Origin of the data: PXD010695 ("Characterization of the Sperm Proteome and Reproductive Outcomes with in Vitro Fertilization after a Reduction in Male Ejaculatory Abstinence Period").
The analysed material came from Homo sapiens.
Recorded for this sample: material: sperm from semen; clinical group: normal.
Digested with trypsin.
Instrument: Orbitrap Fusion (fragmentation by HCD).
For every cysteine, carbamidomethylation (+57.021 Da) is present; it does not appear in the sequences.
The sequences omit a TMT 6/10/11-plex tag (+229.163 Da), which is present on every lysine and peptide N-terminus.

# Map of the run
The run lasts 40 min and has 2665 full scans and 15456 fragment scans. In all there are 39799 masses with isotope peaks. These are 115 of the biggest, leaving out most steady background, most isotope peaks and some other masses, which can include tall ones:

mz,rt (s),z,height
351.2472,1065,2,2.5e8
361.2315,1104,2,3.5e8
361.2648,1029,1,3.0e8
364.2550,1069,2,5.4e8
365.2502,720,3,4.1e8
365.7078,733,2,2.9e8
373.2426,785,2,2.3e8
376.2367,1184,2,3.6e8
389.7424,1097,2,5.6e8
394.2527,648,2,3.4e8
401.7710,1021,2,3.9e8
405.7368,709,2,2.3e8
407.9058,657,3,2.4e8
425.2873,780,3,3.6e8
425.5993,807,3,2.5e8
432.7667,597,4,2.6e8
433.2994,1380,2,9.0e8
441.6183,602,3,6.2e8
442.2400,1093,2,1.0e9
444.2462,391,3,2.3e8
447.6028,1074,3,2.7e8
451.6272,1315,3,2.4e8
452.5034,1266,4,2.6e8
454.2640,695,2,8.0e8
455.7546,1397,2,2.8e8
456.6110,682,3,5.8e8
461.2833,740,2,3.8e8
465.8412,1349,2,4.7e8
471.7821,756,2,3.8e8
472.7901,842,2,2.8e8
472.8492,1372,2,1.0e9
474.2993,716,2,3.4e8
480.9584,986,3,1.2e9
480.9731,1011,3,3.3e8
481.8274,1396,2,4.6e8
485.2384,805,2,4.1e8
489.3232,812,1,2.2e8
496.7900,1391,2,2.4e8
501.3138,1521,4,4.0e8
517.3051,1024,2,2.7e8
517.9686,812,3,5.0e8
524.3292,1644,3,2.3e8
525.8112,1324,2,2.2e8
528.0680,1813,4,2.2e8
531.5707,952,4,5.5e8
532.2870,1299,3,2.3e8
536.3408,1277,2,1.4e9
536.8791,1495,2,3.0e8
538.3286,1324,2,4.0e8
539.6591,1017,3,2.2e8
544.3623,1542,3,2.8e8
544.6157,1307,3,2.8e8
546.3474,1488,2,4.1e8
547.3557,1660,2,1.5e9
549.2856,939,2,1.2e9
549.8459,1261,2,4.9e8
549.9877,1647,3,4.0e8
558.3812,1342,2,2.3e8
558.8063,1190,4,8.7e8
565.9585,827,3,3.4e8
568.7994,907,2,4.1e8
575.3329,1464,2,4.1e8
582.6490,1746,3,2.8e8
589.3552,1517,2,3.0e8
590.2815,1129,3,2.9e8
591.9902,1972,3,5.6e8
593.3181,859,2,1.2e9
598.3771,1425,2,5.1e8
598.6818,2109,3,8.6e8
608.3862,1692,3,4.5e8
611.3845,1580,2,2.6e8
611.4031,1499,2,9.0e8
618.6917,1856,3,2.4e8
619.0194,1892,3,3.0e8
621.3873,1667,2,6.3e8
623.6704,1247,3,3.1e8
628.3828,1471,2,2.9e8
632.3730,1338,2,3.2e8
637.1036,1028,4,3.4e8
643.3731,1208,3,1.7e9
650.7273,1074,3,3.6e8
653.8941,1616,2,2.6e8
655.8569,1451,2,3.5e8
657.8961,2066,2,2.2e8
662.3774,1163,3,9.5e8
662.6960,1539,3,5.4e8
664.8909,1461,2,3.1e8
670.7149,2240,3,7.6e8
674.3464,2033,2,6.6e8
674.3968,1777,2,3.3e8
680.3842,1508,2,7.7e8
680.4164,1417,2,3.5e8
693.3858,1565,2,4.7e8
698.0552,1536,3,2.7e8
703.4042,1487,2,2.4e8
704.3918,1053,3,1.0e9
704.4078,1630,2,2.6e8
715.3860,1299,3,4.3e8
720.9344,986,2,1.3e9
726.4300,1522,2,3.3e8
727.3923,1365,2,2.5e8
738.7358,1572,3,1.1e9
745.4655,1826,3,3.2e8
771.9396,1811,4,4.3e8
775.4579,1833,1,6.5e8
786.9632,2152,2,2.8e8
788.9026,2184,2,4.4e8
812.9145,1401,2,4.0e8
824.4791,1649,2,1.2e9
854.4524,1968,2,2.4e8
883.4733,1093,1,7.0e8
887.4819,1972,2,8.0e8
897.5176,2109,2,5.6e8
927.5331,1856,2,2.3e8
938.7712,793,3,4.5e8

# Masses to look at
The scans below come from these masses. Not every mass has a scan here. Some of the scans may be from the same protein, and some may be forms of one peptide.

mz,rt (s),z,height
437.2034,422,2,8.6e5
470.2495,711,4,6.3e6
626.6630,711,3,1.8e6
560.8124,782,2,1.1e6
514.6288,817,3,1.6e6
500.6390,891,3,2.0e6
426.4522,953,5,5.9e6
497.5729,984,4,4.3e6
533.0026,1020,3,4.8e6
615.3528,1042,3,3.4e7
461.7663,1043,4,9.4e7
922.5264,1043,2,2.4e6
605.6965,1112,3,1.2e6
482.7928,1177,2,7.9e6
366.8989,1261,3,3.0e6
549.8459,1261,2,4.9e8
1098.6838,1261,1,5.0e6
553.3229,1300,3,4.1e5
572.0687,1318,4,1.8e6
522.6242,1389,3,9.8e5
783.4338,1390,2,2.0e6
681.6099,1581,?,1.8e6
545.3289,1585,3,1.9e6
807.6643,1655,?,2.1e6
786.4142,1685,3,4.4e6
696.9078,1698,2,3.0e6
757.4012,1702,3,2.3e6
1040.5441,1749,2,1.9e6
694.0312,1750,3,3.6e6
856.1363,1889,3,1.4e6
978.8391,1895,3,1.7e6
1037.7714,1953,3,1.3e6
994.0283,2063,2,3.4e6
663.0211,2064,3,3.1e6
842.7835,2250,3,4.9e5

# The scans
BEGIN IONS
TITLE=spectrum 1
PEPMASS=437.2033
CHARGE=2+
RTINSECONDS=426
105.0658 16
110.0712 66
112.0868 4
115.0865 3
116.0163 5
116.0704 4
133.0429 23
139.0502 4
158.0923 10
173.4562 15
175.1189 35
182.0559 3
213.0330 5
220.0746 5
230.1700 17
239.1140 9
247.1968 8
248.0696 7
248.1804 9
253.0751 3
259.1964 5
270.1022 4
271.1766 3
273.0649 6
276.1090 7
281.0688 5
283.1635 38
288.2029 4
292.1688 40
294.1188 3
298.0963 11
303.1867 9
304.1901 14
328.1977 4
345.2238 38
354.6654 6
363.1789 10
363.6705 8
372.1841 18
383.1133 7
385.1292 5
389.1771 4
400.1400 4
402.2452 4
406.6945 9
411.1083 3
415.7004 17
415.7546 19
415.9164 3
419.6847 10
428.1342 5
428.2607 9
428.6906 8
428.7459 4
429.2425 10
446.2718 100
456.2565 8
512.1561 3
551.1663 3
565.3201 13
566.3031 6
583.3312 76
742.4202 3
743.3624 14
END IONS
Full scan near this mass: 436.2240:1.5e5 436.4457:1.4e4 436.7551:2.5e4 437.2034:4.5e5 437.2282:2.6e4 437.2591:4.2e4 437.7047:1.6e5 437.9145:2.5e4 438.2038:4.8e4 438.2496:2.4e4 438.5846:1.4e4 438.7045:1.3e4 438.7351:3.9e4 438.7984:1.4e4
Identified fragments: no assignments
Best match: unknown

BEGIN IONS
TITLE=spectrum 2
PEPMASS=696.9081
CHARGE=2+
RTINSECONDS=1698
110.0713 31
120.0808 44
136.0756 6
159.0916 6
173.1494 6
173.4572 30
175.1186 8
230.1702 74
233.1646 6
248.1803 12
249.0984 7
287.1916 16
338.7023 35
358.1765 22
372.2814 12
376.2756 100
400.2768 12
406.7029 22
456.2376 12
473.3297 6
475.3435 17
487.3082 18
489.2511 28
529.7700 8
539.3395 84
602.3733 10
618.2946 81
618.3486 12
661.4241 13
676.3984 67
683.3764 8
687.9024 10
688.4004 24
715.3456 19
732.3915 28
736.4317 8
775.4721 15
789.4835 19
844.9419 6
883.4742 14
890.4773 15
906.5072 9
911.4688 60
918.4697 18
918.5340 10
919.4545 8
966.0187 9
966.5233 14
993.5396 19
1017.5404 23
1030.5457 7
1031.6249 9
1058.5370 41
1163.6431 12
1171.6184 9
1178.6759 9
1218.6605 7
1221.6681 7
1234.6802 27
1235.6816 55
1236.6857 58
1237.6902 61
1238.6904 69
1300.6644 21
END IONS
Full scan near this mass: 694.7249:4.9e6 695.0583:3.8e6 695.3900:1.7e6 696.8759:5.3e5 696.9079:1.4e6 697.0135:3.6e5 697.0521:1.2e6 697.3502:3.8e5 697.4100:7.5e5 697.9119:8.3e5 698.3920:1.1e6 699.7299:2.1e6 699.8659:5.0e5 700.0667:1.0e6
Identified fragments: immonium W 159.0916; tag ion 230.1702; b1 287.1916; a2 372.2814; y1 376.2756; b2 400.2768; y2 475.3435; b3 487.3082; b4 618.3486; y3 661.4241; p-H2O^2 687.9024; p-NH3^2 688.4004; b5 732.3915; y4 775.4721; a6 890.4773; y5 906.5072; b6 918.4697; y6 993.5396; b7 1017.5404
Best match: GLSMNWVK - 99%
Source protein: Mitochondrial coenzyme A transporter SLC25A42 (SLC25A42, Q86VD7)
Another precursor seems to contribute: GSDEPPVFLEIHYK [z=3] - b3 489.2511; y2 539.3395; b4 618.2946; y3 676.3984; b5 715.3456; y4 789.4835; b7 911.4688; b8 1058.5370; b9 1171.6184; y7 1178.6759; b10 1300.6644

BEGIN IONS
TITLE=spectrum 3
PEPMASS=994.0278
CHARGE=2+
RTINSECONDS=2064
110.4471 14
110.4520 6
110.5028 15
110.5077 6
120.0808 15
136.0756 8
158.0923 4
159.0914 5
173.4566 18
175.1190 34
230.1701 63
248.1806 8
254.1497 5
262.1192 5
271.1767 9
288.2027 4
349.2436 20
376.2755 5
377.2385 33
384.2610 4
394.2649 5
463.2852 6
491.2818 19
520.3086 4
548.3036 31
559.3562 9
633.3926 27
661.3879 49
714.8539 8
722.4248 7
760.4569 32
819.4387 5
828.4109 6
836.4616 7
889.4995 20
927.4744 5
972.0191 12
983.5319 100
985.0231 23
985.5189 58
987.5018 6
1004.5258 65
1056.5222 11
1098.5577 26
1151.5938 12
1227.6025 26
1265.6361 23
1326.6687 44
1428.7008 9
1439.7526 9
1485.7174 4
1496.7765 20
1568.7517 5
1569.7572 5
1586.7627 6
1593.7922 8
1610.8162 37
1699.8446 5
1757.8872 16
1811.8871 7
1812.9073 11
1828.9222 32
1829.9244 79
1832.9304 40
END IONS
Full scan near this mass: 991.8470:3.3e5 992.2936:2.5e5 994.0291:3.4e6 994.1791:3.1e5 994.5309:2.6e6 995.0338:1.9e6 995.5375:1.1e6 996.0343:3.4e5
Identified fragments: immonium F 120.0808; immonium Y 136.0756; y1-NH3 158.0923; y1 175.1190; tag ion 230.1701; int. FN 262.1192; y2-NH3 271.1767; y2 288.2027; a1 349.2436; b1 377.2385; y3-NH3 384.2610; a2 463.2852; b2 491.2818; a3 520.3086; b3 548.3036; y5 559.3562; a4 633.3926; b4 661.3879; y6 722.4248; b5 760.4569; y7-NH3 819.4387; y7 836.4616; b6 889.4995; y8 983.5319; p-H2O^2 985.0231; p-NH3^2 985.5189; b7-NH3 987.5018; b7 1004.5258; y9 1098.5577; b8 1151.5938; y10 1227.6025; b9 1265.6361; y11 1326.6687; b10 1428.7008; y12 1439.7526; b11 1485.7174; y13 1496.7765; b12-H2O 1568.7517; b12-H2O iso1 1569.7572; b12 1586.7627; y14-NH3 1593.7922; y14 1610.8162; b13 1699.8446
Best match: FNGIVEDFNYGTLLR - 99%
Source protein: Protein PBDC1 (PBDC1, Q9BVG4)

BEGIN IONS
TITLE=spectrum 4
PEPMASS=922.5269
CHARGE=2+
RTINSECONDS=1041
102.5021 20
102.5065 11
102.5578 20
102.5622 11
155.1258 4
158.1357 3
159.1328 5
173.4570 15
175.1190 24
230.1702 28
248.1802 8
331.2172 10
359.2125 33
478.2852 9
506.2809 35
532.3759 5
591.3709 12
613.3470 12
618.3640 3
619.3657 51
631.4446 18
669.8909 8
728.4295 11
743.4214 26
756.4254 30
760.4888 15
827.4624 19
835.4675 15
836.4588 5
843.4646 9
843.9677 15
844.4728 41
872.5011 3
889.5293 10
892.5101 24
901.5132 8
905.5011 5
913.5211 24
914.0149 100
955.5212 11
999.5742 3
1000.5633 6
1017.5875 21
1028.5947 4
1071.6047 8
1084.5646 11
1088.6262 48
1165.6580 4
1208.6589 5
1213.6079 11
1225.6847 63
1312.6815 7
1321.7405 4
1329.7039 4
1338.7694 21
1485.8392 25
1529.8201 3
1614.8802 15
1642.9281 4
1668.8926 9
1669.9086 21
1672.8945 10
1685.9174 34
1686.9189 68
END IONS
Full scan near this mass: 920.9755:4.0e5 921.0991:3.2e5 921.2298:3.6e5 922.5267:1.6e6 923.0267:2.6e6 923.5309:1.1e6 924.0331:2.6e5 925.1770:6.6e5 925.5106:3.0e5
Identified fragments: y1 175.1190; tag ion 230.1702; a1 331.2172; b1 359.2125; a2 478.2852; b2 506.2809; y2 532.3759; a3 591.3709; y8^2 613.3470; b3 619.3657; y3 631.4446; y9^2 669.8909; a4 728.4295; y10^2 743.4214; b4 756.4254; y4 760.4888; b5 827.4624; b10^2 835.4675; y5-NH3 872.5011; y5 889.5293; p-H2O^2 913.5211; p-NH3^2 914.0149; b6 955.5212; y6-H2O 999.5742; y6-NH3 1000.5633; y6 1017.5875; y7-NH3 1071.6047; b7 1084.5646; y7 1088.6262; y8-NH3 1208.6589; b8 1213.6079; y8 1225.6847; b9 1312.6815; y9-NH3 1321.7405; y9 1338.7694; y10 1485.8392
Best match: EFLHAQEEVKR - 99%
Source protein: 26S proteasome regulatory subunit 6B (PSMC4, P43686)

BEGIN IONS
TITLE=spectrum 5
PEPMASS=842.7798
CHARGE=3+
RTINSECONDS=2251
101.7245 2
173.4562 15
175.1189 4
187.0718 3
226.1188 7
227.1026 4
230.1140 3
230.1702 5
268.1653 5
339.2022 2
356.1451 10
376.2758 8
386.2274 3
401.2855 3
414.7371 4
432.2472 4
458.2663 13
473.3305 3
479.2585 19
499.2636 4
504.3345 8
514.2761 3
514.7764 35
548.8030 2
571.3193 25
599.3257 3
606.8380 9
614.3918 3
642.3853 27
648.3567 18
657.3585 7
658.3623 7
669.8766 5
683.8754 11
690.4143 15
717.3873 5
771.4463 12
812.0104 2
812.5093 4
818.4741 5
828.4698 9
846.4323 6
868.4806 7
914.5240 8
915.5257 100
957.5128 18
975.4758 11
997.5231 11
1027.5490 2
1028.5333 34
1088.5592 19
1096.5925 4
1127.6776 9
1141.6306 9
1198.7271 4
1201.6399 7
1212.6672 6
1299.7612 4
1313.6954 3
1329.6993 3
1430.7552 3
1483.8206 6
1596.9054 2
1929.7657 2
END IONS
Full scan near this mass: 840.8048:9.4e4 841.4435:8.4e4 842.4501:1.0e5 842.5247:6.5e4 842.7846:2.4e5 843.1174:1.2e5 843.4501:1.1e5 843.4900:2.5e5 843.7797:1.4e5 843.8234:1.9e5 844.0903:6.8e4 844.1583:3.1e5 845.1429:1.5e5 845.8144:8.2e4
Identified fragments: y1 175.1189; tag ion 230.1702; y3 401.2855; b2 432.2472; a4 614.3918; b4 642.3853; y6 717.3873; y7 846.4323; b6 868.4806; y8 975.4758; b7 997.5231; y9 1088.5592; b8 1096.5925; y10 1201.6399; y11 1329.6993; y12 1430.7552
Best match: AMPLPEEVTQILEENSDLIR - 99%
Source protein: Elongation factor-like GTPase 1 (EFL1, Q7Z2Z2)

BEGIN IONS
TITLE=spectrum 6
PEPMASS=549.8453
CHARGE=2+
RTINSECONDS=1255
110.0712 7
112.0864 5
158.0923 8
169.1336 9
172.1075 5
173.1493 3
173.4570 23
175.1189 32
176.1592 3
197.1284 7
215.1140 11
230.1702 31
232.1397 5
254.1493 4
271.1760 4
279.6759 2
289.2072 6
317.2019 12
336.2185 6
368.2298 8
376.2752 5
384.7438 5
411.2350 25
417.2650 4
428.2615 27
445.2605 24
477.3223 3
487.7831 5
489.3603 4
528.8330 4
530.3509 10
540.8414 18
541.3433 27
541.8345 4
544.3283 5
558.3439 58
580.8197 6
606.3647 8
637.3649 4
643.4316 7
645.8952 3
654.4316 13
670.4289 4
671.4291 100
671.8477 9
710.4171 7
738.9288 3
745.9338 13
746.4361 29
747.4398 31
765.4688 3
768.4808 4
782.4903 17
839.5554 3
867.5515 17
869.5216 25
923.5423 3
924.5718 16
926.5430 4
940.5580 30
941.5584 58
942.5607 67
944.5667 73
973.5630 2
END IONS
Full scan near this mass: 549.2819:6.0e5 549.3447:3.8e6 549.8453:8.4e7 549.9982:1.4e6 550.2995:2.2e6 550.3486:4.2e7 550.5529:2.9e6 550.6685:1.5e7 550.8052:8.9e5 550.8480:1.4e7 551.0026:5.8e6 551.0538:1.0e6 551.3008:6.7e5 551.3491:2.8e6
Identified fragments: immonium R-NH3 112.0864; y1-NH3 158.0923; int. PV-CO 169.1336; y1 175.1189; int. PV 197.1284; y2-NH3 215.1140; tag ion 230.1702; y2 232.1397; int. PVG 254.1493; y5^2 271.1760; a1 289.2072; b1 317.2019; y4-NH3 411.2350; a2 417.2650; y4 428.2615; b2 445.2605; a3 530.3509; p-H2O^2 540.8414; y5 541.3433; b3 558.3439; a4 643.4316; y6 654.4316; b4 671.4291; y7-NH3 765.4688; b5 768.4808; y7 782.4903; a6 839.5554; b6 867.5515; b7 924.5718
Best match: SQLLPVGR - 99%
Source protein: Sperm equatorial segment protein 1 (SPESP1, Q6UW49)

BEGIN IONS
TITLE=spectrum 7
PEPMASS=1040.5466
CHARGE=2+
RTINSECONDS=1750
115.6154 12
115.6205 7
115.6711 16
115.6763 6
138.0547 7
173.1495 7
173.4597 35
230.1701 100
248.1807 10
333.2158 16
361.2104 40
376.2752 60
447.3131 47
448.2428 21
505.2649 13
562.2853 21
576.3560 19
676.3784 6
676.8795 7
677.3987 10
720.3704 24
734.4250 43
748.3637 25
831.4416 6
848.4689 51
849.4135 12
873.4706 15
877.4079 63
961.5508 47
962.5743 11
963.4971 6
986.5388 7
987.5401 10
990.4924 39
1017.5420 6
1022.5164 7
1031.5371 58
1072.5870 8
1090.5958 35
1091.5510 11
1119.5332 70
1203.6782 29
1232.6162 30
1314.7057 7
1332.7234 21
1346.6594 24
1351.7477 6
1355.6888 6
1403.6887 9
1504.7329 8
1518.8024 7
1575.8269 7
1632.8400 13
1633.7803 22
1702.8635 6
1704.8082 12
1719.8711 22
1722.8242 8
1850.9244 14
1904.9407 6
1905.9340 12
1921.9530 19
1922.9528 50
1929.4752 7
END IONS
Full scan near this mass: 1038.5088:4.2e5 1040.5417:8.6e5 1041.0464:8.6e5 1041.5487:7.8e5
Identified fragments: tag ion 230.1701; a1 333.2158; b1 361.2104; y1 376.2752; y2 447.3131; b2 448.2428; b3 505.2649; b4 562.2853; y3 576.3560; y4 677.3987; a5 720.3704; y5 734.4250; b5 748.3637; y6-NH3 831.4416; y6 848.4689; a6 849.4135; b6 877.4079; y7 961.5508; b7 990.4924; p-H2O^2 1031.5371; y8-H2O 1072.5870; y8 1090.5958; b8 1119.5332; y9 1203.6782; b9 1232.6162; y10-H2O 1314.7057; y10 1332.7234; b10 1346.6594; b11 1403.6887; b12 1504.7329; y11 1518.8024; y12 1575.8269; y13 1632.8400; b13 1633.7803; y14-NH3 1702.8635; b14 1704.8082; y14 1719.8711
Best match: MSGGWELELNGTEAK - 99%
Source protein: Complement component 1 Q subcomponent-binding protein, mitochondrial (C1QBP, Q07021)

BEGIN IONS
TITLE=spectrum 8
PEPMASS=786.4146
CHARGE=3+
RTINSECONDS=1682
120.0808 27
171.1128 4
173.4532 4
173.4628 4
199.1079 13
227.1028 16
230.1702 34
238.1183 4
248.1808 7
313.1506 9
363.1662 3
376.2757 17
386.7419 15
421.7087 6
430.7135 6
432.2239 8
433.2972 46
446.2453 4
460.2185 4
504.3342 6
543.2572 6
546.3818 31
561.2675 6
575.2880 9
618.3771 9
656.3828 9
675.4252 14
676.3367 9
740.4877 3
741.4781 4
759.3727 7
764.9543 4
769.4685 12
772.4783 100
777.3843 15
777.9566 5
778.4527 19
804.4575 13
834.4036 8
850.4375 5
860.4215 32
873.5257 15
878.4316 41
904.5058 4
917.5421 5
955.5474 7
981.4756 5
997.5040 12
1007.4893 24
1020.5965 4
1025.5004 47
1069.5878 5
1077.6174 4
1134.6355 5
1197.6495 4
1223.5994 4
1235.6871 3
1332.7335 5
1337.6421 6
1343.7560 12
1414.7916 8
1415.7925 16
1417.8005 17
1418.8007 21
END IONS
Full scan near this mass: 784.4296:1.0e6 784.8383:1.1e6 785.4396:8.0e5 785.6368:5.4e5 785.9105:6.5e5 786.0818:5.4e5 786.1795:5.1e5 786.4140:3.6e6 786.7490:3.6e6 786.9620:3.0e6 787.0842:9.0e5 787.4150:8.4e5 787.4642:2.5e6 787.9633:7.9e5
Identified fragments: immonium F 120.0808; int. IG 171.1128; int. PT 199.1079; int. PE 227.1028; tag ion 230.1702; int. PTGG 313.1506; int. TGGF 363.1662; y1 376.2757; y5^2 386.7419; y2 433.2972; b2 446.2453; int. PTGGF 460.2185; y3 546.3818; int. PTGGFT 561.2675; b3 575.2880; y4 675.4252; b4 676.3367; b5-H2O 759.3727; y5 772.4783; b5 777.3843; a6 850.4375; b6-H2O 860.4215; y6 873.5257; b6 878.4316; a7 997.5040; b7-H2O 1007.4893; y7 1020.5965; b7 1025.5004; y8 1077.6174; y9 1134.6355; b9 1223.5994; y10 1235.6871; y11 1332.7335; b11 1337.6421
Best match: SEETTTFPTGGFTPEIGK - 99%
Source protein: Sperm equatorial segment protein 1 (SPESP1, Q6UW49)

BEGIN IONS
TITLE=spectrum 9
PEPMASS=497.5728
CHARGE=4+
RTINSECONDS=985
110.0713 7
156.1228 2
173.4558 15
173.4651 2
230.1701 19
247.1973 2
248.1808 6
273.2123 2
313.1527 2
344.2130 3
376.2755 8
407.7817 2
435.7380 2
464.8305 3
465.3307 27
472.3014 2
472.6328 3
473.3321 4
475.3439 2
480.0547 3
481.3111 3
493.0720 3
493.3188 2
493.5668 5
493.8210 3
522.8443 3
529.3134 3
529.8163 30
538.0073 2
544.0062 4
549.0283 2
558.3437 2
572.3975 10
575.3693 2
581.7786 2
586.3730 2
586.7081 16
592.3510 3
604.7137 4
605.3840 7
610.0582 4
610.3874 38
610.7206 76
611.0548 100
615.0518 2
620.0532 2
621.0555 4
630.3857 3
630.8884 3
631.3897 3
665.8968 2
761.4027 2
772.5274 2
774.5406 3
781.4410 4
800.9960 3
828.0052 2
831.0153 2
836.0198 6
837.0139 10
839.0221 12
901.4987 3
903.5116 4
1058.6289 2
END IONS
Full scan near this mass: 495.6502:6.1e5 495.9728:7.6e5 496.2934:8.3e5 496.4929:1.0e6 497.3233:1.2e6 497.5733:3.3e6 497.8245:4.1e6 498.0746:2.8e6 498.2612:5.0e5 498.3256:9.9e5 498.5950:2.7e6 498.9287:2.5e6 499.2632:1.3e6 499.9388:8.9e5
Identified fragments: tag ion 230.1701; b1 344.2130; y1 376.2755; b3^2 407.7817; y4^2 465.3307; b4^2 472.3014; b6^3 472.6328; y2 475.3439; p-H2O^4 493.0720; p-NH3^4 493.3188; p-NH3^4 iso1 493.5668; p-NH3^4 iso2 493.8210; y5^2 522.8443; b5^2 529.8163; b8^3 538.0073; y3 572.3975; b5 1058.6289
Best match: NLKEDKPVK - 99%
Source protein: Cilia- and flagella-associated protein 70 (CFAP70, Q5T0N1)

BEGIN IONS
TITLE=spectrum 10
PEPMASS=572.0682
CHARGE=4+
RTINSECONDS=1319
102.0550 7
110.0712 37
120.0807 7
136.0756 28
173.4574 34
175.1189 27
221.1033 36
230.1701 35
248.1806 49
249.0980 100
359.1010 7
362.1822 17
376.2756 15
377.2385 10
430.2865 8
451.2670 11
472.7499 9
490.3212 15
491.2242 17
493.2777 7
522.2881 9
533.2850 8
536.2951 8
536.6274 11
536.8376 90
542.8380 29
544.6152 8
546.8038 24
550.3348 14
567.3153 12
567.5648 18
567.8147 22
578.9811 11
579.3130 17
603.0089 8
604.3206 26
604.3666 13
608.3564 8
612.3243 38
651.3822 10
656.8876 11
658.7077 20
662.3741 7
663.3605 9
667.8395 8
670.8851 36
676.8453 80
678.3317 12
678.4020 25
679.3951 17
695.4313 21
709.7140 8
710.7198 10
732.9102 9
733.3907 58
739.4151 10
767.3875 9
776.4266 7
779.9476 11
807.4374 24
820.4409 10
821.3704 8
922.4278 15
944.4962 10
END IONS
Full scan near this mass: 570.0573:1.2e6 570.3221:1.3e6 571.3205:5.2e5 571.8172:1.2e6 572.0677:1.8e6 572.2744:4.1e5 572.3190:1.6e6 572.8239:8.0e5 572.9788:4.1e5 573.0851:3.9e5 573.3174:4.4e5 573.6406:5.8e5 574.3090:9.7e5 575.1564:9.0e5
Identified fragments: immonium E 102.0550; immonium H 110.0712; immonium F 120.0807; immonium Y 136.0756; y1 175.1189; tag ion 230.1701; b1 377.2385; y3 451.2670; y7^2 472.7499; b2 490.3212; b8^3 493.2777; b9^3 536.2951; b9^3 iso1 536.6274; y4 550.3348; p-H2O^4 567.3153; p-NH3^4 567.5648; p-NH3^4 iso1 567.8147; b10^3 578.9811; b10^3 iso1 579.3130; b3 604.3666; y8^2 651.3822; b7-NH3^2 662.3741; b7^2 670.8851; y5 678.4020; y9^2 732.9102; b8^2 739.4151; y10^2 776.4266; y6 807.4374; b5 820.4409; y7 944.4962
Best match: FLNESYKHEQVYIR as its M+1 isotope - 99%
Source protein: Prostatic acid phosphatase (ACP3, P15309)

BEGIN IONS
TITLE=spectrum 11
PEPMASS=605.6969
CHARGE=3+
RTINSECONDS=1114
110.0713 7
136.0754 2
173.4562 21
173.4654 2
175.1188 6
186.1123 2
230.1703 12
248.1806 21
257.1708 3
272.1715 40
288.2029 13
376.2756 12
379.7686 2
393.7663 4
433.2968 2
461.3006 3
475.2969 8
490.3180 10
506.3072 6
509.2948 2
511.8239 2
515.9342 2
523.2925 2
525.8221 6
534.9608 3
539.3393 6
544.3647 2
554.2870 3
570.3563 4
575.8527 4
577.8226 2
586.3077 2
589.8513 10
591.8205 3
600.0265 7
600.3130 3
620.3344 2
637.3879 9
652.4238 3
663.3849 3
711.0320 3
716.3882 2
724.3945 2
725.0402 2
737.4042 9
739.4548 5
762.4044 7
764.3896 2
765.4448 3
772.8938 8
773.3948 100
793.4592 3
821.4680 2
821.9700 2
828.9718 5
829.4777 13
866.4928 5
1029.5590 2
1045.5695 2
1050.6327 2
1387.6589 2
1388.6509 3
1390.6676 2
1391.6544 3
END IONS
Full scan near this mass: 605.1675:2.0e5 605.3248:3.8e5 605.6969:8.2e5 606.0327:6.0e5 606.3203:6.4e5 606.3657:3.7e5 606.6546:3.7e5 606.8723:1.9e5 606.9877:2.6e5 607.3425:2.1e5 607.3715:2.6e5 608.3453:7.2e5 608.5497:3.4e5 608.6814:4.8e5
Identified fragments: immonium Y 136.0754; tag ion 230.1703; y1 376.2756; b3^2 393.7663; y2 433.2968; b4^2 475.2969; y3 490.3180; b5^2 525.8221; b6^2 589.8513; y4 637.3879; b7^2 663.3849; y5 765.4448; y6 866.4928; y7 1029.5590; b5 1050.6327
Best match: KQAYTQFGGK - 99%
Source protein: Proteasome subunit alpha type-4 (PSMA4, P25789)

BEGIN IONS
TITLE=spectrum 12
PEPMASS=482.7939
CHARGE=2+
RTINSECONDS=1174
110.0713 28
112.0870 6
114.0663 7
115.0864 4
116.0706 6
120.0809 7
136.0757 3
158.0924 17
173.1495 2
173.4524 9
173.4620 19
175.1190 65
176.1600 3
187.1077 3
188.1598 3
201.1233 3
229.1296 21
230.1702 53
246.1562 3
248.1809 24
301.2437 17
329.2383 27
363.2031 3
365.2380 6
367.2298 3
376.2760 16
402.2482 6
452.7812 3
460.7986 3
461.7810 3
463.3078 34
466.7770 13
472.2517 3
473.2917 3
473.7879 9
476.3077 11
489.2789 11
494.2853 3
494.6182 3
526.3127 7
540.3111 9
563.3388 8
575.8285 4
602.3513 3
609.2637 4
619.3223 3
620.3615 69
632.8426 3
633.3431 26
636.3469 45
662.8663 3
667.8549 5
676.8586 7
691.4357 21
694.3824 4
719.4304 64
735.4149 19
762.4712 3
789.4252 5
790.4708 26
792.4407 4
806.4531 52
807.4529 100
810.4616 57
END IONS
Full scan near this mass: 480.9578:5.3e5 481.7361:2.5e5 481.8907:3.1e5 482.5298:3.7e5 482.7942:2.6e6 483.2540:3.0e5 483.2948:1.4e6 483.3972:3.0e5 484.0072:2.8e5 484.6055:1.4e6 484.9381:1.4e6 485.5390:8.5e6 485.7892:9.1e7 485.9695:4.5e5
Identified fragments: immonium R-NH3 112.0870; immonium F 120.0809; y1-NH3 158.0924; y1 175.1190; y2-NH3 229.1296; tag ion 230.1702; y2 246.1562; a1 301.2437; b1 329.2383; y4 402.2482; y5-NH3 472.2517; p-H2O^2 473.7879; b2 476.3077; y5 489.2789; b3 563.3388; b4-H2O 602.3513; y6-NH3 619.3223; b4 620.3615; y6 636.3469; a5 691.4357; b5 719.4304; a6 762.4712; b6 790.4708
Best match: VFSGVAR - 99%
Source protein: Elongation factor-like GTPase 1 (EFL1, Q7Z2Z2)

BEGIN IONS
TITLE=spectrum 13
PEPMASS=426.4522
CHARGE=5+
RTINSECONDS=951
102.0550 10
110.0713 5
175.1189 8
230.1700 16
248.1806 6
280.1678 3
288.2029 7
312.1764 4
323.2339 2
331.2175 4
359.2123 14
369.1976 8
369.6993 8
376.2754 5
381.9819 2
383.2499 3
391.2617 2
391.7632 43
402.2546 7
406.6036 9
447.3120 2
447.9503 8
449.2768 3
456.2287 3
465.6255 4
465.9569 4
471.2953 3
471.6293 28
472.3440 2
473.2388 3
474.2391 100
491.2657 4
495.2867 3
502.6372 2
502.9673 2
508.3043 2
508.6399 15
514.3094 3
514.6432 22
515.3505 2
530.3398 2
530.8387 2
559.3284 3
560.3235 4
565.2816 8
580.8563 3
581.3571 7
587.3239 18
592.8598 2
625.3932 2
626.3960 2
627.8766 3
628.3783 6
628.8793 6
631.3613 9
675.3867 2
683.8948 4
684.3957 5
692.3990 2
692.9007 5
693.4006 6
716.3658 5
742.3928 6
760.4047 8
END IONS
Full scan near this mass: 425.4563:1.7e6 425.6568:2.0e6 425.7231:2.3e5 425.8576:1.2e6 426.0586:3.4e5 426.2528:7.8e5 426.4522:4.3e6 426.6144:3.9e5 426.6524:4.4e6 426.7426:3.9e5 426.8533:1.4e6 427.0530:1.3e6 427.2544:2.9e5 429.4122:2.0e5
Identified fragments: immonium E 102.0550; immonium H 110.0713; y1 175.1189; tag ion 230.1700; y3^2 323.2339; a1 331.2175; b1 359.2123; y4-NH3^2 383.2499; y4^2 391.7632; y7^3 447.9503; y5^2 449.2768; b2-H2O 456.2287; y8^3 471.6293; b2 474.2391; y9^3 514.6432; y2-NH3 515.3505; a3 559.3284; int. SKD 560.3235; b3 587.3239; int. ASKD 631.3613; b4 716.3658; b9^2 742.3928
Best match: EDIEASKDHLKR - 99%
Source protein: Sperm equatorial segment protein 1 (SPESP1, Q6UW49)

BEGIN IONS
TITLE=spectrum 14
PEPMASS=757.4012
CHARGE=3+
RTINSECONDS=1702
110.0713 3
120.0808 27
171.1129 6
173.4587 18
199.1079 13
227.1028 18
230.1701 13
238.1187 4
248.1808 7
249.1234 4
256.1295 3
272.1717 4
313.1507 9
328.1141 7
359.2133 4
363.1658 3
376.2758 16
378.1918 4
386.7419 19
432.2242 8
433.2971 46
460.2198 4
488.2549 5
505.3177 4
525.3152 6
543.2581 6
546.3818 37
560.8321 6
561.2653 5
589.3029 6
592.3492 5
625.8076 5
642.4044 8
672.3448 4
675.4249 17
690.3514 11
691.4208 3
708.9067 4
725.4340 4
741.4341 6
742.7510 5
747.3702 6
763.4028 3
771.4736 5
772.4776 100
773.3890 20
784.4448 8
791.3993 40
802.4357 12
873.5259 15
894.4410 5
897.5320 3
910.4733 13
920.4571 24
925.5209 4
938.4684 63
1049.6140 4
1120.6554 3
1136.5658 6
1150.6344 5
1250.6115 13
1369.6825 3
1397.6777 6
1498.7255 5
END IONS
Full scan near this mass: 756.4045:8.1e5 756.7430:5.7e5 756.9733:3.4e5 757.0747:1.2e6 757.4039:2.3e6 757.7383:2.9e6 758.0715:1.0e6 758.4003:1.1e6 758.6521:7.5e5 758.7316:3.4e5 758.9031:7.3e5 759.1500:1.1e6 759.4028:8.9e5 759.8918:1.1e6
Relative to scan 8, the neutral mass is about 87.04 Da lighter. Recurring here: that scan's y1, y2, y3, y4, y5, y5^2 and y6. Moved by the same mass: that scan's b2 to 359.2133 (b1 here), b3 to 488.2549 (b2 here), b4 to 589.3029 (b3 here), b5 to 690.3514 (b4 here), b6 to 791.3993 (b5 here).
Identified fragments: immonium F 120.0808; int. IG 171.1129; int. PT 199.1079; int. PE 227.1028; tag ion 230.1701; int. PTG-H2O 238.1187; int. TF 249.1234; int. PTG 256.1295; int. PTGG 313.1507; b1 359.2133; int. TGGF 363.1658; y1 376.2758; y5^2 386.7419; y2 433.2971; int. PTGGF 460.2198; b2 488.2549; y3 546.3818; int. PTGGFT 561.2653; b3 589.3029; b4-H2O 672.3448; y4 675.4249; b4 690.3514; a5 763.4028; y5 772.4776; b5-H2O 773.3890; b5 791.3993; y6 873.5259; a6 910.4733; b6-H2O 920.4571; b6 938.4684; b8 1136.5658; b10 1250.6115; a11 1369.6825; b11 1397.6777; b12 1498.7255
Best match: EETTTFPTGGFTPEIGK - 99%
Source protein: Sperm equatorial segment protein 1 (SPESP1, Q6UW49)

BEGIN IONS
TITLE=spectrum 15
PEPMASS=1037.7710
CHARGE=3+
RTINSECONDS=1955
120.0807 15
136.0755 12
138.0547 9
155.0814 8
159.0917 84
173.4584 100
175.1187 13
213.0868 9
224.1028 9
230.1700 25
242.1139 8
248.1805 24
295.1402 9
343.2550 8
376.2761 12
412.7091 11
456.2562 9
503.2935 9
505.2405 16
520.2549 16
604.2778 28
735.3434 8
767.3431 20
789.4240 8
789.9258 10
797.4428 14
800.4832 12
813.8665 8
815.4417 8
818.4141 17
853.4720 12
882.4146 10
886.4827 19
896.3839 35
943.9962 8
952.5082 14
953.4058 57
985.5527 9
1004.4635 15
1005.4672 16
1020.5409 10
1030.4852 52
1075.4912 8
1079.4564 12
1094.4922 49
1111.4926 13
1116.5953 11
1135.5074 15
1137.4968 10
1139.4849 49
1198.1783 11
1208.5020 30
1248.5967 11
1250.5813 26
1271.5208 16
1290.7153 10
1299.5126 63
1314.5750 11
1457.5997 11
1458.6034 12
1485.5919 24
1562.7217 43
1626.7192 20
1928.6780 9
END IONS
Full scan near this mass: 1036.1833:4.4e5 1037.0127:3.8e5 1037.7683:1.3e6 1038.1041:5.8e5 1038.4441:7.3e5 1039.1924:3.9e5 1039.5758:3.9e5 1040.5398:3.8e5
Identified fragments: immonium F 120.0807; immonium Y 136.0755; int. PG 155.0814; immonium W 159.0917; y1 175.1187; int. PD 213.0868; int. PGS-H2O 224.1028; tag ion 230.1700; int. PGS 242.1139; y4-CH4SO 456.2562; y4 520.2549; b4 604.2778; y6 735.3434; b5 767.3431; y15^2 813.8665; y7-CH4SO 818.4141; y7 882.4146; b6 896.3839; b7 953.4058; y9 1094.4922; a8 1111.4926; b8 1139.4849; y11-CH4SO 1250.5813; a9 1271.5208; b9 1299.5126; y11 1314.5750; a10 1457.5997; a10 iso1 1458.6034; b10 1485.5919; y15-CH4SO 1562.7217; y15 1626.7192
Best match: DGSDYEGWCWPGSAGYPDFTNPTM(+15.99)R - 99%
Source protein: Neutral alpha-glucosidase AB (GANAB, Q14697)

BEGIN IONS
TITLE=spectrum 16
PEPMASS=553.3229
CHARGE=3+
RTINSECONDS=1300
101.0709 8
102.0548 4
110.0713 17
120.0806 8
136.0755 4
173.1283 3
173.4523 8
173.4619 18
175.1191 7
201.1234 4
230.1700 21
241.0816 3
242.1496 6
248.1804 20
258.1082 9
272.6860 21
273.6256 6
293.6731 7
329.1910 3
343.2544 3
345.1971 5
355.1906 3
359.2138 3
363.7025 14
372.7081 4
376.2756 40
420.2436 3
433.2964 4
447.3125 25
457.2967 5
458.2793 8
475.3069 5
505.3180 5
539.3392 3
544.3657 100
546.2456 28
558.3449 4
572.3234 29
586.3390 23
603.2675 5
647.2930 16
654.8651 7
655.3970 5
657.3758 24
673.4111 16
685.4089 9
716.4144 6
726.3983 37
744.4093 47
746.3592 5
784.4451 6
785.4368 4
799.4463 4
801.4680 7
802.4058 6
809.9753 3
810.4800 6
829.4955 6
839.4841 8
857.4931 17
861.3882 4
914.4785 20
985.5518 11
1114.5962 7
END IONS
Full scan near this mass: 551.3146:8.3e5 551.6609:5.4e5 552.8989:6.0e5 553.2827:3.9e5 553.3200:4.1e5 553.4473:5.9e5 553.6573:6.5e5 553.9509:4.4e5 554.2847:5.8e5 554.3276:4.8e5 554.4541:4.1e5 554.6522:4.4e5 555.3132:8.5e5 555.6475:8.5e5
Identified fragments: immonium Q 101.0709; immonium E 102.0548; int. SL-CO 173.1283; int. SL 201.1234; tag ion 230.1700; int. LQ 242.1496; int. QE 258.1082; y3^2 272.6860; b1 345.1971; y1 376.2756; y2 447.3125; b2 458.2793; y3 544.3657; a3 558.3449; b3 586.3390; y4-H2O 655.3970; b4 657.3758; y4 673.4111; a5 716.4144; b5-H2O 726.3983; b5 744.4093; y5-NH3 784.4451; y5 801.4680; a6 829.4955; b6-H2O 839.4841; b6 857.4931; b7 985.5518; b8 1114.5962
Best match: DLQASLQEPAK - 99%
Source protein: Islet cell autoantigen 1 (ICA1, Q05084)

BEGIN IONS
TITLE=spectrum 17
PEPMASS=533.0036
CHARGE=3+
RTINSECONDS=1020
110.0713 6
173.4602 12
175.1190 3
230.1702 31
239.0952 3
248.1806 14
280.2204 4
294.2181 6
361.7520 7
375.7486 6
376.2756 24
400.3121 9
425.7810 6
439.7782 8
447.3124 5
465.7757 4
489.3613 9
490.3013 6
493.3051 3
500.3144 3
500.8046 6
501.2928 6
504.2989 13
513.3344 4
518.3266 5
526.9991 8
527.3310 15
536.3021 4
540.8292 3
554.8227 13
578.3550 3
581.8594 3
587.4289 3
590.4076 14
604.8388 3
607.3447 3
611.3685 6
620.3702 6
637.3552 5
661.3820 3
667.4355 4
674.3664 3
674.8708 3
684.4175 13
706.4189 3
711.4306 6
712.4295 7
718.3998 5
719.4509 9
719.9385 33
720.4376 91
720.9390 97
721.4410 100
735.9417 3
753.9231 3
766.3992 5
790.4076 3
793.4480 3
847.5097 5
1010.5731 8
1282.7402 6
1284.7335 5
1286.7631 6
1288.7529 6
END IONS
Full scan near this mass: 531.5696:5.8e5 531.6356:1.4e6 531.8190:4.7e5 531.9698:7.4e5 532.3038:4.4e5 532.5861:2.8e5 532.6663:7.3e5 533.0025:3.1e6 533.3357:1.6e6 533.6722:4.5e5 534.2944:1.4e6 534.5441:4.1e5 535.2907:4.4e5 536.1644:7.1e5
Identified fragments: tag ion 230.1702; b1^2 294.2181; b2^2 375.7486; y1 376.2756; b3^2 439.7782; y2 489.3613; b4^2 504.2989; p-H2O^3 526.9991; p-NH3^3 527.3310; b5^2 554.8227; b1 587.4289; y3 590.4076; b6^2 611.3685; y4 719.4509; y5 847.5097; y6 1010.5731
Best match: KYQETLK - 99%
Source protein: Transmembrane and coiled-coil domain-containing protein 5A (TMCO5A, Q8N6Q1) (or a close relative)

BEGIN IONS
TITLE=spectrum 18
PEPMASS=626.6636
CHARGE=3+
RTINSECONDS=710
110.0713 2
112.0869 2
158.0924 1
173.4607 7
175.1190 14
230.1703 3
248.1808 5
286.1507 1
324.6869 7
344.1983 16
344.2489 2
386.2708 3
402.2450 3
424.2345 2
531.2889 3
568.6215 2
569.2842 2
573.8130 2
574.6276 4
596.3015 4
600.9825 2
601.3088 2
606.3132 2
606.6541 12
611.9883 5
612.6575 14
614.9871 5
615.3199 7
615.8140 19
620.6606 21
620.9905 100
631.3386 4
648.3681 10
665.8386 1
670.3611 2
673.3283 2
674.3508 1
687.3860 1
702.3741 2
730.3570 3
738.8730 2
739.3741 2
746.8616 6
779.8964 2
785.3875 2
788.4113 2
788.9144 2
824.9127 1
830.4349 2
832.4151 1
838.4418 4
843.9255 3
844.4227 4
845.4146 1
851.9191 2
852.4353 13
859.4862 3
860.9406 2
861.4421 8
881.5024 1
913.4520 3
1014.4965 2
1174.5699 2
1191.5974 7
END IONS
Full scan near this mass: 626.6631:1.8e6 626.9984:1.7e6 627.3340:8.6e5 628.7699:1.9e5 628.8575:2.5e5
Identified fragments: immonium R-NH3 112.0869; y1-NH3 158.0924; y1 175.1190; tag ion 230.1703; y2-NH3 286.1507; b3^2 324.6869; y5^2 344.1983; b1 386.2708; y3 402.2450; b5^2 424.2345; y4 531.2889; b9^2 596.3015; y11^2 615.8140; p-H2O^3 620.6606; p-NH3^3 620.9905; b3-NH3 631.3386; b3 648.3681; b10-NH3^2 665.8386; y5-NH3 670.3611; y12^2 673.3283; b10^2 674.3508; y5 687.3860; b4-NH3 702.3741; b11-NH3^2 730.3570; b11^2 738.8730; b11^2 iso1 739.3741; y13^2 746.8616; b12-NH3^2 779.8964; y6-NH3 785.3875; b12^2 788.4113; b12^2 iso1 788.9144; b5-NH3 830.4349; b13-NH3^2 843.9255; b13-NH3^2 iso1 844.4227; b13^2 852.4353; y8-NH3 913.4520; y9-NH3 1014.4965; b9-NH3 1174.5699; b9 1191.5974
Best match: RFDAQTGADREVQR - 99%
Source protein: 26S proteasome regulatory subunit 6B (PSMC4, P43686)

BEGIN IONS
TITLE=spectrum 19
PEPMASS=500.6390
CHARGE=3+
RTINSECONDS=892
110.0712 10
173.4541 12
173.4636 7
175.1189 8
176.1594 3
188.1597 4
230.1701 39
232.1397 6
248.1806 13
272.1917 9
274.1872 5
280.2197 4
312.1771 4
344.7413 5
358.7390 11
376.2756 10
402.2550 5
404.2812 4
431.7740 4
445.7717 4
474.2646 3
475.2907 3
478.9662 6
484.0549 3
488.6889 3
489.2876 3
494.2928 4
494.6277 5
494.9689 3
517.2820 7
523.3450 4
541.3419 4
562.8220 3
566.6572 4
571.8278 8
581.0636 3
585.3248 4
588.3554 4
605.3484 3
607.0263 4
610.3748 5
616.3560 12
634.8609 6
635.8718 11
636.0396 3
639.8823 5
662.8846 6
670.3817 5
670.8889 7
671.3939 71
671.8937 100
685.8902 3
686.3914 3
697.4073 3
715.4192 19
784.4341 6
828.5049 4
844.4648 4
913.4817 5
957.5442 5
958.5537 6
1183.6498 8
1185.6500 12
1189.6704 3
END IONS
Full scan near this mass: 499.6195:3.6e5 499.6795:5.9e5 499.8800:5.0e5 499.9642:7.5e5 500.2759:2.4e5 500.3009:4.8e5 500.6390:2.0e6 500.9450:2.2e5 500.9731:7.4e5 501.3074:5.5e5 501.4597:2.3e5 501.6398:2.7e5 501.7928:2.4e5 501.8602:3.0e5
Identified fragments: tag ion 230.1701; b2^2 358.7390; y1 376.2756; b3^2 402.2550; b4^2 445.7717; b5^2 489.2876; p-NH3^3 494.9689; y2 523.3450; b6^2 562.8220; y3 610.3748; y4 697.4073; y5 784.4341; y6 913.4817
Best match: KESSSFK - 90%
Source protein: Islet cell autoantigen 1 (ICA1, Q05084)

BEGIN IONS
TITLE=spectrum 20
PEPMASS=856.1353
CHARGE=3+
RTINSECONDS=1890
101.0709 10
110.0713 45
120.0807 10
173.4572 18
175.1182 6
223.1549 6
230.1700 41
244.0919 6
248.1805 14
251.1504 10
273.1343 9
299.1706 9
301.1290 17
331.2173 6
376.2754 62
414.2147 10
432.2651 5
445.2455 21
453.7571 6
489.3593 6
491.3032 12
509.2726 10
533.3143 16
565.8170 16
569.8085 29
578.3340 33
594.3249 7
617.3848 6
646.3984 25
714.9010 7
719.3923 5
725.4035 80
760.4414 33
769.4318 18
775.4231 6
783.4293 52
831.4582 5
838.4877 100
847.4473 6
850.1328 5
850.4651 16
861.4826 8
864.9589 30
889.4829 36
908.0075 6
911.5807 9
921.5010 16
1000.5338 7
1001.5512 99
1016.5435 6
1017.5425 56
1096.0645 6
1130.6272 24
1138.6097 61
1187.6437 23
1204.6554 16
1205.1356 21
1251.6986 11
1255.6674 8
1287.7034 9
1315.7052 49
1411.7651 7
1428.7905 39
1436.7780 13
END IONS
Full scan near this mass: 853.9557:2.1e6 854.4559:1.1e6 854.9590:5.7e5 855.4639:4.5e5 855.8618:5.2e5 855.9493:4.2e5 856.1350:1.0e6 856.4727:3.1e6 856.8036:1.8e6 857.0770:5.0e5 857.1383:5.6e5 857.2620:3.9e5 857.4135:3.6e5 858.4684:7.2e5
Identified fragments: immonium Q 101.0709; immonium H 110.0713; immonium F 120.0807; int. IH-CO 223.1549; tag ion 230.1700; int. NE 244.0919; int. IH 251.1504; int. HY-CO 273.1343; int. QLG 299.1706; int. HY 301.1290; b1 331.2173; y1 376.2754; int. IHY 414.2147; b2 432.2651; y2 491.3032; b3 533.3143; y7^2 569.8085; y3 578.3340; b4 646.3984; y4 725.4035; b5 760.4414; b12^2 783.4293; y5 838.4877; p-H2O^3 850.1328; p-NH3^3 850.4651; a6 861.4826; b13^2 864.9589; b6 889.4829; b14^2 921.5010; y6 1001.5512; b7 1017.5425; b17^2 1096.0645; b8 1130.6272; y7 1138.6097; b9 1187.6437; y8 1251.6986; a10 1287.7034; b10 1315.7052; b11-NH3 1411.7651; b11 1428.7905; y10 1436.7780
Best match: TTTLNEQLGQIHYIFSDK - 99%
Source protein: Phospholipid-transporting ATPase IC (ATP8B1, O43520)

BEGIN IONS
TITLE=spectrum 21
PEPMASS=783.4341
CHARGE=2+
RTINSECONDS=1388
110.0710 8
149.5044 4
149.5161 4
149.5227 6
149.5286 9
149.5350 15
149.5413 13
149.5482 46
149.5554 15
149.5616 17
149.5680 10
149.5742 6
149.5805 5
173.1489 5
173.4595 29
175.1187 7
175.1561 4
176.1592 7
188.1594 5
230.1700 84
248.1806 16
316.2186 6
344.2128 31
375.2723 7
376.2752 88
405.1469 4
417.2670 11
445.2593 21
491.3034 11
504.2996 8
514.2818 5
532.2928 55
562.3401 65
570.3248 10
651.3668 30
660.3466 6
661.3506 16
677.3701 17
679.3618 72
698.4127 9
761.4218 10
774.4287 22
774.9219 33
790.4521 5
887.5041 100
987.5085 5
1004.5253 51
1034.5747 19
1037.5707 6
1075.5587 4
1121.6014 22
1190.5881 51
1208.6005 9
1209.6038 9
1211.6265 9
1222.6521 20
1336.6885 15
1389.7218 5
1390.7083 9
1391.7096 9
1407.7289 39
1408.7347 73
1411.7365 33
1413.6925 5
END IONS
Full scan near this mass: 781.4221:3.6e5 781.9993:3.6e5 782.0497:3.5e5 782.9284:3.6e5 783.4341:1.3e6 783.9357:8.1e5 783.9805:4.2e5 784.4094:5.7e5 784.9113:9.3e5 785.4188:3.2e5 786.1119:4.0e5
Identified fragments: tag ion 230.1700; a1 316.2186; b1 344.2128; y1 376.2752; a2 417.2670; b2 445.2593; y2 491.3034; a3 504.2996; b3-H2O 514.2818; b3 532.2928; y3 562.3401; a4 651.3668; y4-NH3 660.3466; b4-H2O 661.3506; y4 677.3701; b4 679.3618; p-H2O^2 774.4287; p-NH3^2 774.9219; y5 790.4521; y6 887.5041; b7 1004.5253; y7 1034.5747; b8 1075.5587; y8 1121.6014; b9 1190.5881; y9 1222.6521
Best match: NTSFPLDADK - 99%
Source protein: Phospholipid-transporting ATPase IC (ATP8B1, O43520)

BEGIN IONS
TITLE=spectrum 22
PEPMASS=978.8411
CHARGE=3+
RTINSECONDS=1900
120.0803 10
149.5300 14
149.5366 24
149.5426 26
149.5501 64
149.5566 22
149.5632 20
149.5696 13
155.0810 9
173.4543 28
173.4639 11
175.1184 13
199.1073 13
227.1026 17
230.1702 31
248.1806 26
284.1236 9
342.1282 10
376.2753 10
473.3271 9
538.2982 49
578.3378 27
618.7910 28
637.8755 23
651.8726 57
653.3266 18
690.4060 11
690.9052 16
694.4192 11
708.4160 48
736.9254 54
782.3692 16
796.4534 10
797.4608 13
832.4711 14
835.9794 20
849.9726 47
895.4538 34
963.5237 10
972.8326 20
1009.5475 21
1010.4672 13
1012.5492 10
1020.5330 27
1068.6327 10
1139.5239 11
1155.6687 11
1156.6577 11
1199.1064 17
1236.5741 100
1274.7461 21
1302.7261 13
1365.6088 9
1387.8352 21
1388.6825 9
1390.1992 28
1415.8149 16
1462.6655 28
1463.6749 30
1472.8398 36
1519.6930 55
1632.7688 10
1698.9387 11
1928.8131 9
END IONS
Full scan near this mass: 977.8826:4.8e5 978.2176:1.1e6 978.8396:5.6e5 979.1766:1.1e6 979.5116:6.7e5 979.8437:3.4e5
Identified fragments: immonium F 120.0803; int. GP 155.0810; y1 175.1184; int. PE-CO 199.1073; int. PE 227.1026; tag ion 230.1702; int. GPE 284.1236; int. PED 342.1282; y4 538.2982; b9^2 578.3378; y10^2 618.7910; b10^2 651.8726; y5 653.3266; b11^2 708.4160; b12^2 736.9254; y6 782.3692; b14^2 849.9726; y7 895.4538; p-H2O^3 972.8326; y8 1010.4672; b17^2 1020.5330; b8 1068.6327; y9 1139.5239; b9 1155.6687; b20^2 1199.1064; y10 1236.5741; a10 1274.7461; b10 1302.7261; y11 1365.6088; b11 1415.8149; y12 1462.6655; y12 iso1 1463.6749; b12 1472.8398; y13 1519.6930; y14 1632.7688; b14 1698.9387
Best match: VSRPQTGLSFLGPEPEDLEDLYSR - 99%
Source protein: 26S proteasome regulatory subunit 6B (PSMC4, P43686)

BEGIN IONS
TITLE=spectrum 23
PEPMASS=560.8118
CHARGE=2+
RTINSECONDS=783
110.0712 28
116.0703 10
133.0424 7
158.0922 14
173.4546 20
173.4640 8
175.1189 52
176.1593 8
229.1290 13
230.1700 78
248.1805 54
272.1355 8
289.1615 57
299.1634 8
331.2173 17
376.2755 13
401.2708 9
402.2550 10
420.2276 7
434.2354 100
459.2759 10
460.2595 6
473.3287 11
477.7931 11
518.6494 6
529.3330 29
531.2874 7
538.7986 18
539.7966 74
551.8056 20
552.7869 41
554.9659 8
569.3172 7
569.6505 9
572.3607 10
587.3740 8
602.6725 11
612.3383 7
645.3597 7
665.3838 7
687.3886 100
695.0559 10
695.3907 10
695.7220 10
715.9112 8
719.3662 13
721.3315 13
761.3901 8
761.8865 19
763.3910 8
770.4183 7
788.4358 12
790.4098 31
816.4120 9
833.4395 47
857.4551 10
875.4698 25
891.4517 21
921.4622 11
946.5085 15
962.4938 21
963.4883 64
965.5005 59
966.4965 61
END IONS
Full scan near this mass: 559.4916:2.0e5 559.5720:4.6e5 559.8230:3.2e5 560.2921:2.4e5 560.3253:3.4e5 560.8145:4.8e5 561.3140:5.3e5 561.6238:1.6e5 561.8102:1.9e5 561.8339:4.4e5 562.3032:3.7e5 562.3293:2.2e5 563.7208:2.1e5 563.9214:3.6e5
Identified fragments: y1-NH3 158.0922; y1 175.1189; y2-NH3 229.1290; tag ion 230.1700; b1 331.2173; b2 402.2550; y4 434.2354; b3 459.2759; p-H2O^2 551.8056; b4 572.3607; b5 687.3886; y7 719.3662; b6-H2O 770.4183; b6 788.4358; y8 790.4098; b7-H2O 857.4551; b7 875.4698; b8 946.5085
Best match: TAGLDTSAR - 99%
Source protein: Contactin-2 (CNTN2, Q02246)

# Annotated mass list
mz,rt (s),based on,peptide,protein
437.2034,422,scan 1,not assigned,-
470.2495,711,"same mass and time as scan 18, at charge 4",RFDAQTGADREVQR,PSMC4
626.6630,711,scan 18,RFDAQTGADREVQR,PSMC4
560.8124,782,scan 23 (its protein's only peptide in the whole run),TAGLDTSAR,CNTN2 (rests on one peptide)
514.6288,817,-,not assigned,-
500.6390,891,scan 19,KESSSFK,ICA1
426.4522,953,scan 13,EDIEASKDHLKR,SPESP1
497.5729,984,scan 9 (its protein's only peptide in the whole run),NLKEDKPVK,CFAP70 (rests on one peptide)
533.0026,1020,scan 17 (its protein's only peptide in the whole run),KYQETLK,TMCO5A (or a close relative) (rests on one peptide)
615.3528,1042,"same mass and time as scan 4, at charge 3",EFLHAQEEVKR,PSMC4
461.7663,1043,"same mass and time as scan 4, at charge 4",EFLHAQEEVKR,PSMC4
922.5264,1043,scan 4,EFLHAQEEVKR,PSMC4
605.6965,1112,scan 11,KQAYTQFGGK,PSMA4
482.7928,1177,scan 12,VFSGVAR,EFL1
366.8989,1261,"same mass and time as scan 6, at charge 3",SQLLPVGR,SPESP1
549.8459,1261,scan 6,SQLLPVGR,SPESP1
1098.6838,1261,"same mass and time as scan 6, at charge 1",SQLLPVGR,SPESP1
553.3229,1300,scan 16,DLQASLQEPAK,ICA1
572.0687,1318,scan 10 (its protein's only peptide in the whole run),FLNESYKHEQVYIR as its M+1 isotope,ACP3 (rests on one peptide)
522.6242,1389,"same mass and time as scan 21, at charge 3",NTSFPLDADK,ATP8B1
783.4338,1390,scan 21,NTSFPLDADK,ATP8B1
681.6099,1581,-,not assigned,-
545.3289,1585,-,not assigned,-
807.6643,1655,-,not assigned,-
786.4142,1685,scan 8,SEETTTFPTGGFTPEIGK,SPESP1
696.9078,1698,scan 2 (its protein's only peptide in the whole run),GLSMNWVK,SLC25A42 (rests on one peptide)
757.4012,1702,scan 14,EETTTFPTGGFTPEIGK,SPESP1
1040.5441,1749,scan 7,MSGGWELELNGTEAK,C1QBP
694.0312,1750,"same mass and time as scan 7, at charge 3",MSGGWELELNGTEAK,C1QBP
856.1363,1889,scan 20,TTTLNEQLGQIHYIFSDK,ATP8B1
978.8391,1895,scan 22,VSRPQTGLSFLGPEPEDLEDLYSR,PSMC4
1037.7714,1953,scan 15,DGSDYEGWCWPGSAGYPDFTNPTM(+15.99)R,GANAB
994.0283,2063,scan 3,FNGIVEDFNYGTLLR,PBDC1
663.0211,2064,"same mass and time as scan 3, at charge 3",FNGIVEDFNYGTLLR,PBDC1
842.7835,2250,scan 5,AMPLPEEVTQILEENSDLIR,EFL1

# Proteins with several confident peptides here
- Scans 4, 18 and 22: 3 peptides of 26S proteasome regulatory subunit 6B (PSMC4, P43686). These scans cover residues 20-43, 71-81 and 274-287 of its 418 residues.
- Scans 5 and 12: 2 peptides of Elongation factor-like GTPase 1 (EFL1, Q7Z2Z2). These scans cover residues 511-517 and 755-774 of its 1120 residues.
- Scans 6, 8, 13 and 14: 4 peptides of Sperm equatorial segment protein 1 (SPESP1, Q6UW49). These scans cover residues 95-112, 252-263 and 281-288 of its 350 residues.
- Scans 16 and 19: 2 peptides of Islet cell autoantigen 1 (ICA1, Q05084). These scans cover residues 312-318 and 437-447 of its 483 residues.
- Scans 20 and 21: 2 peptides of Phospholipid-transporting ATPase IC (ATP8B1, O43520). These scans cover residues 283-292 and 438-455 of its 1251 residues.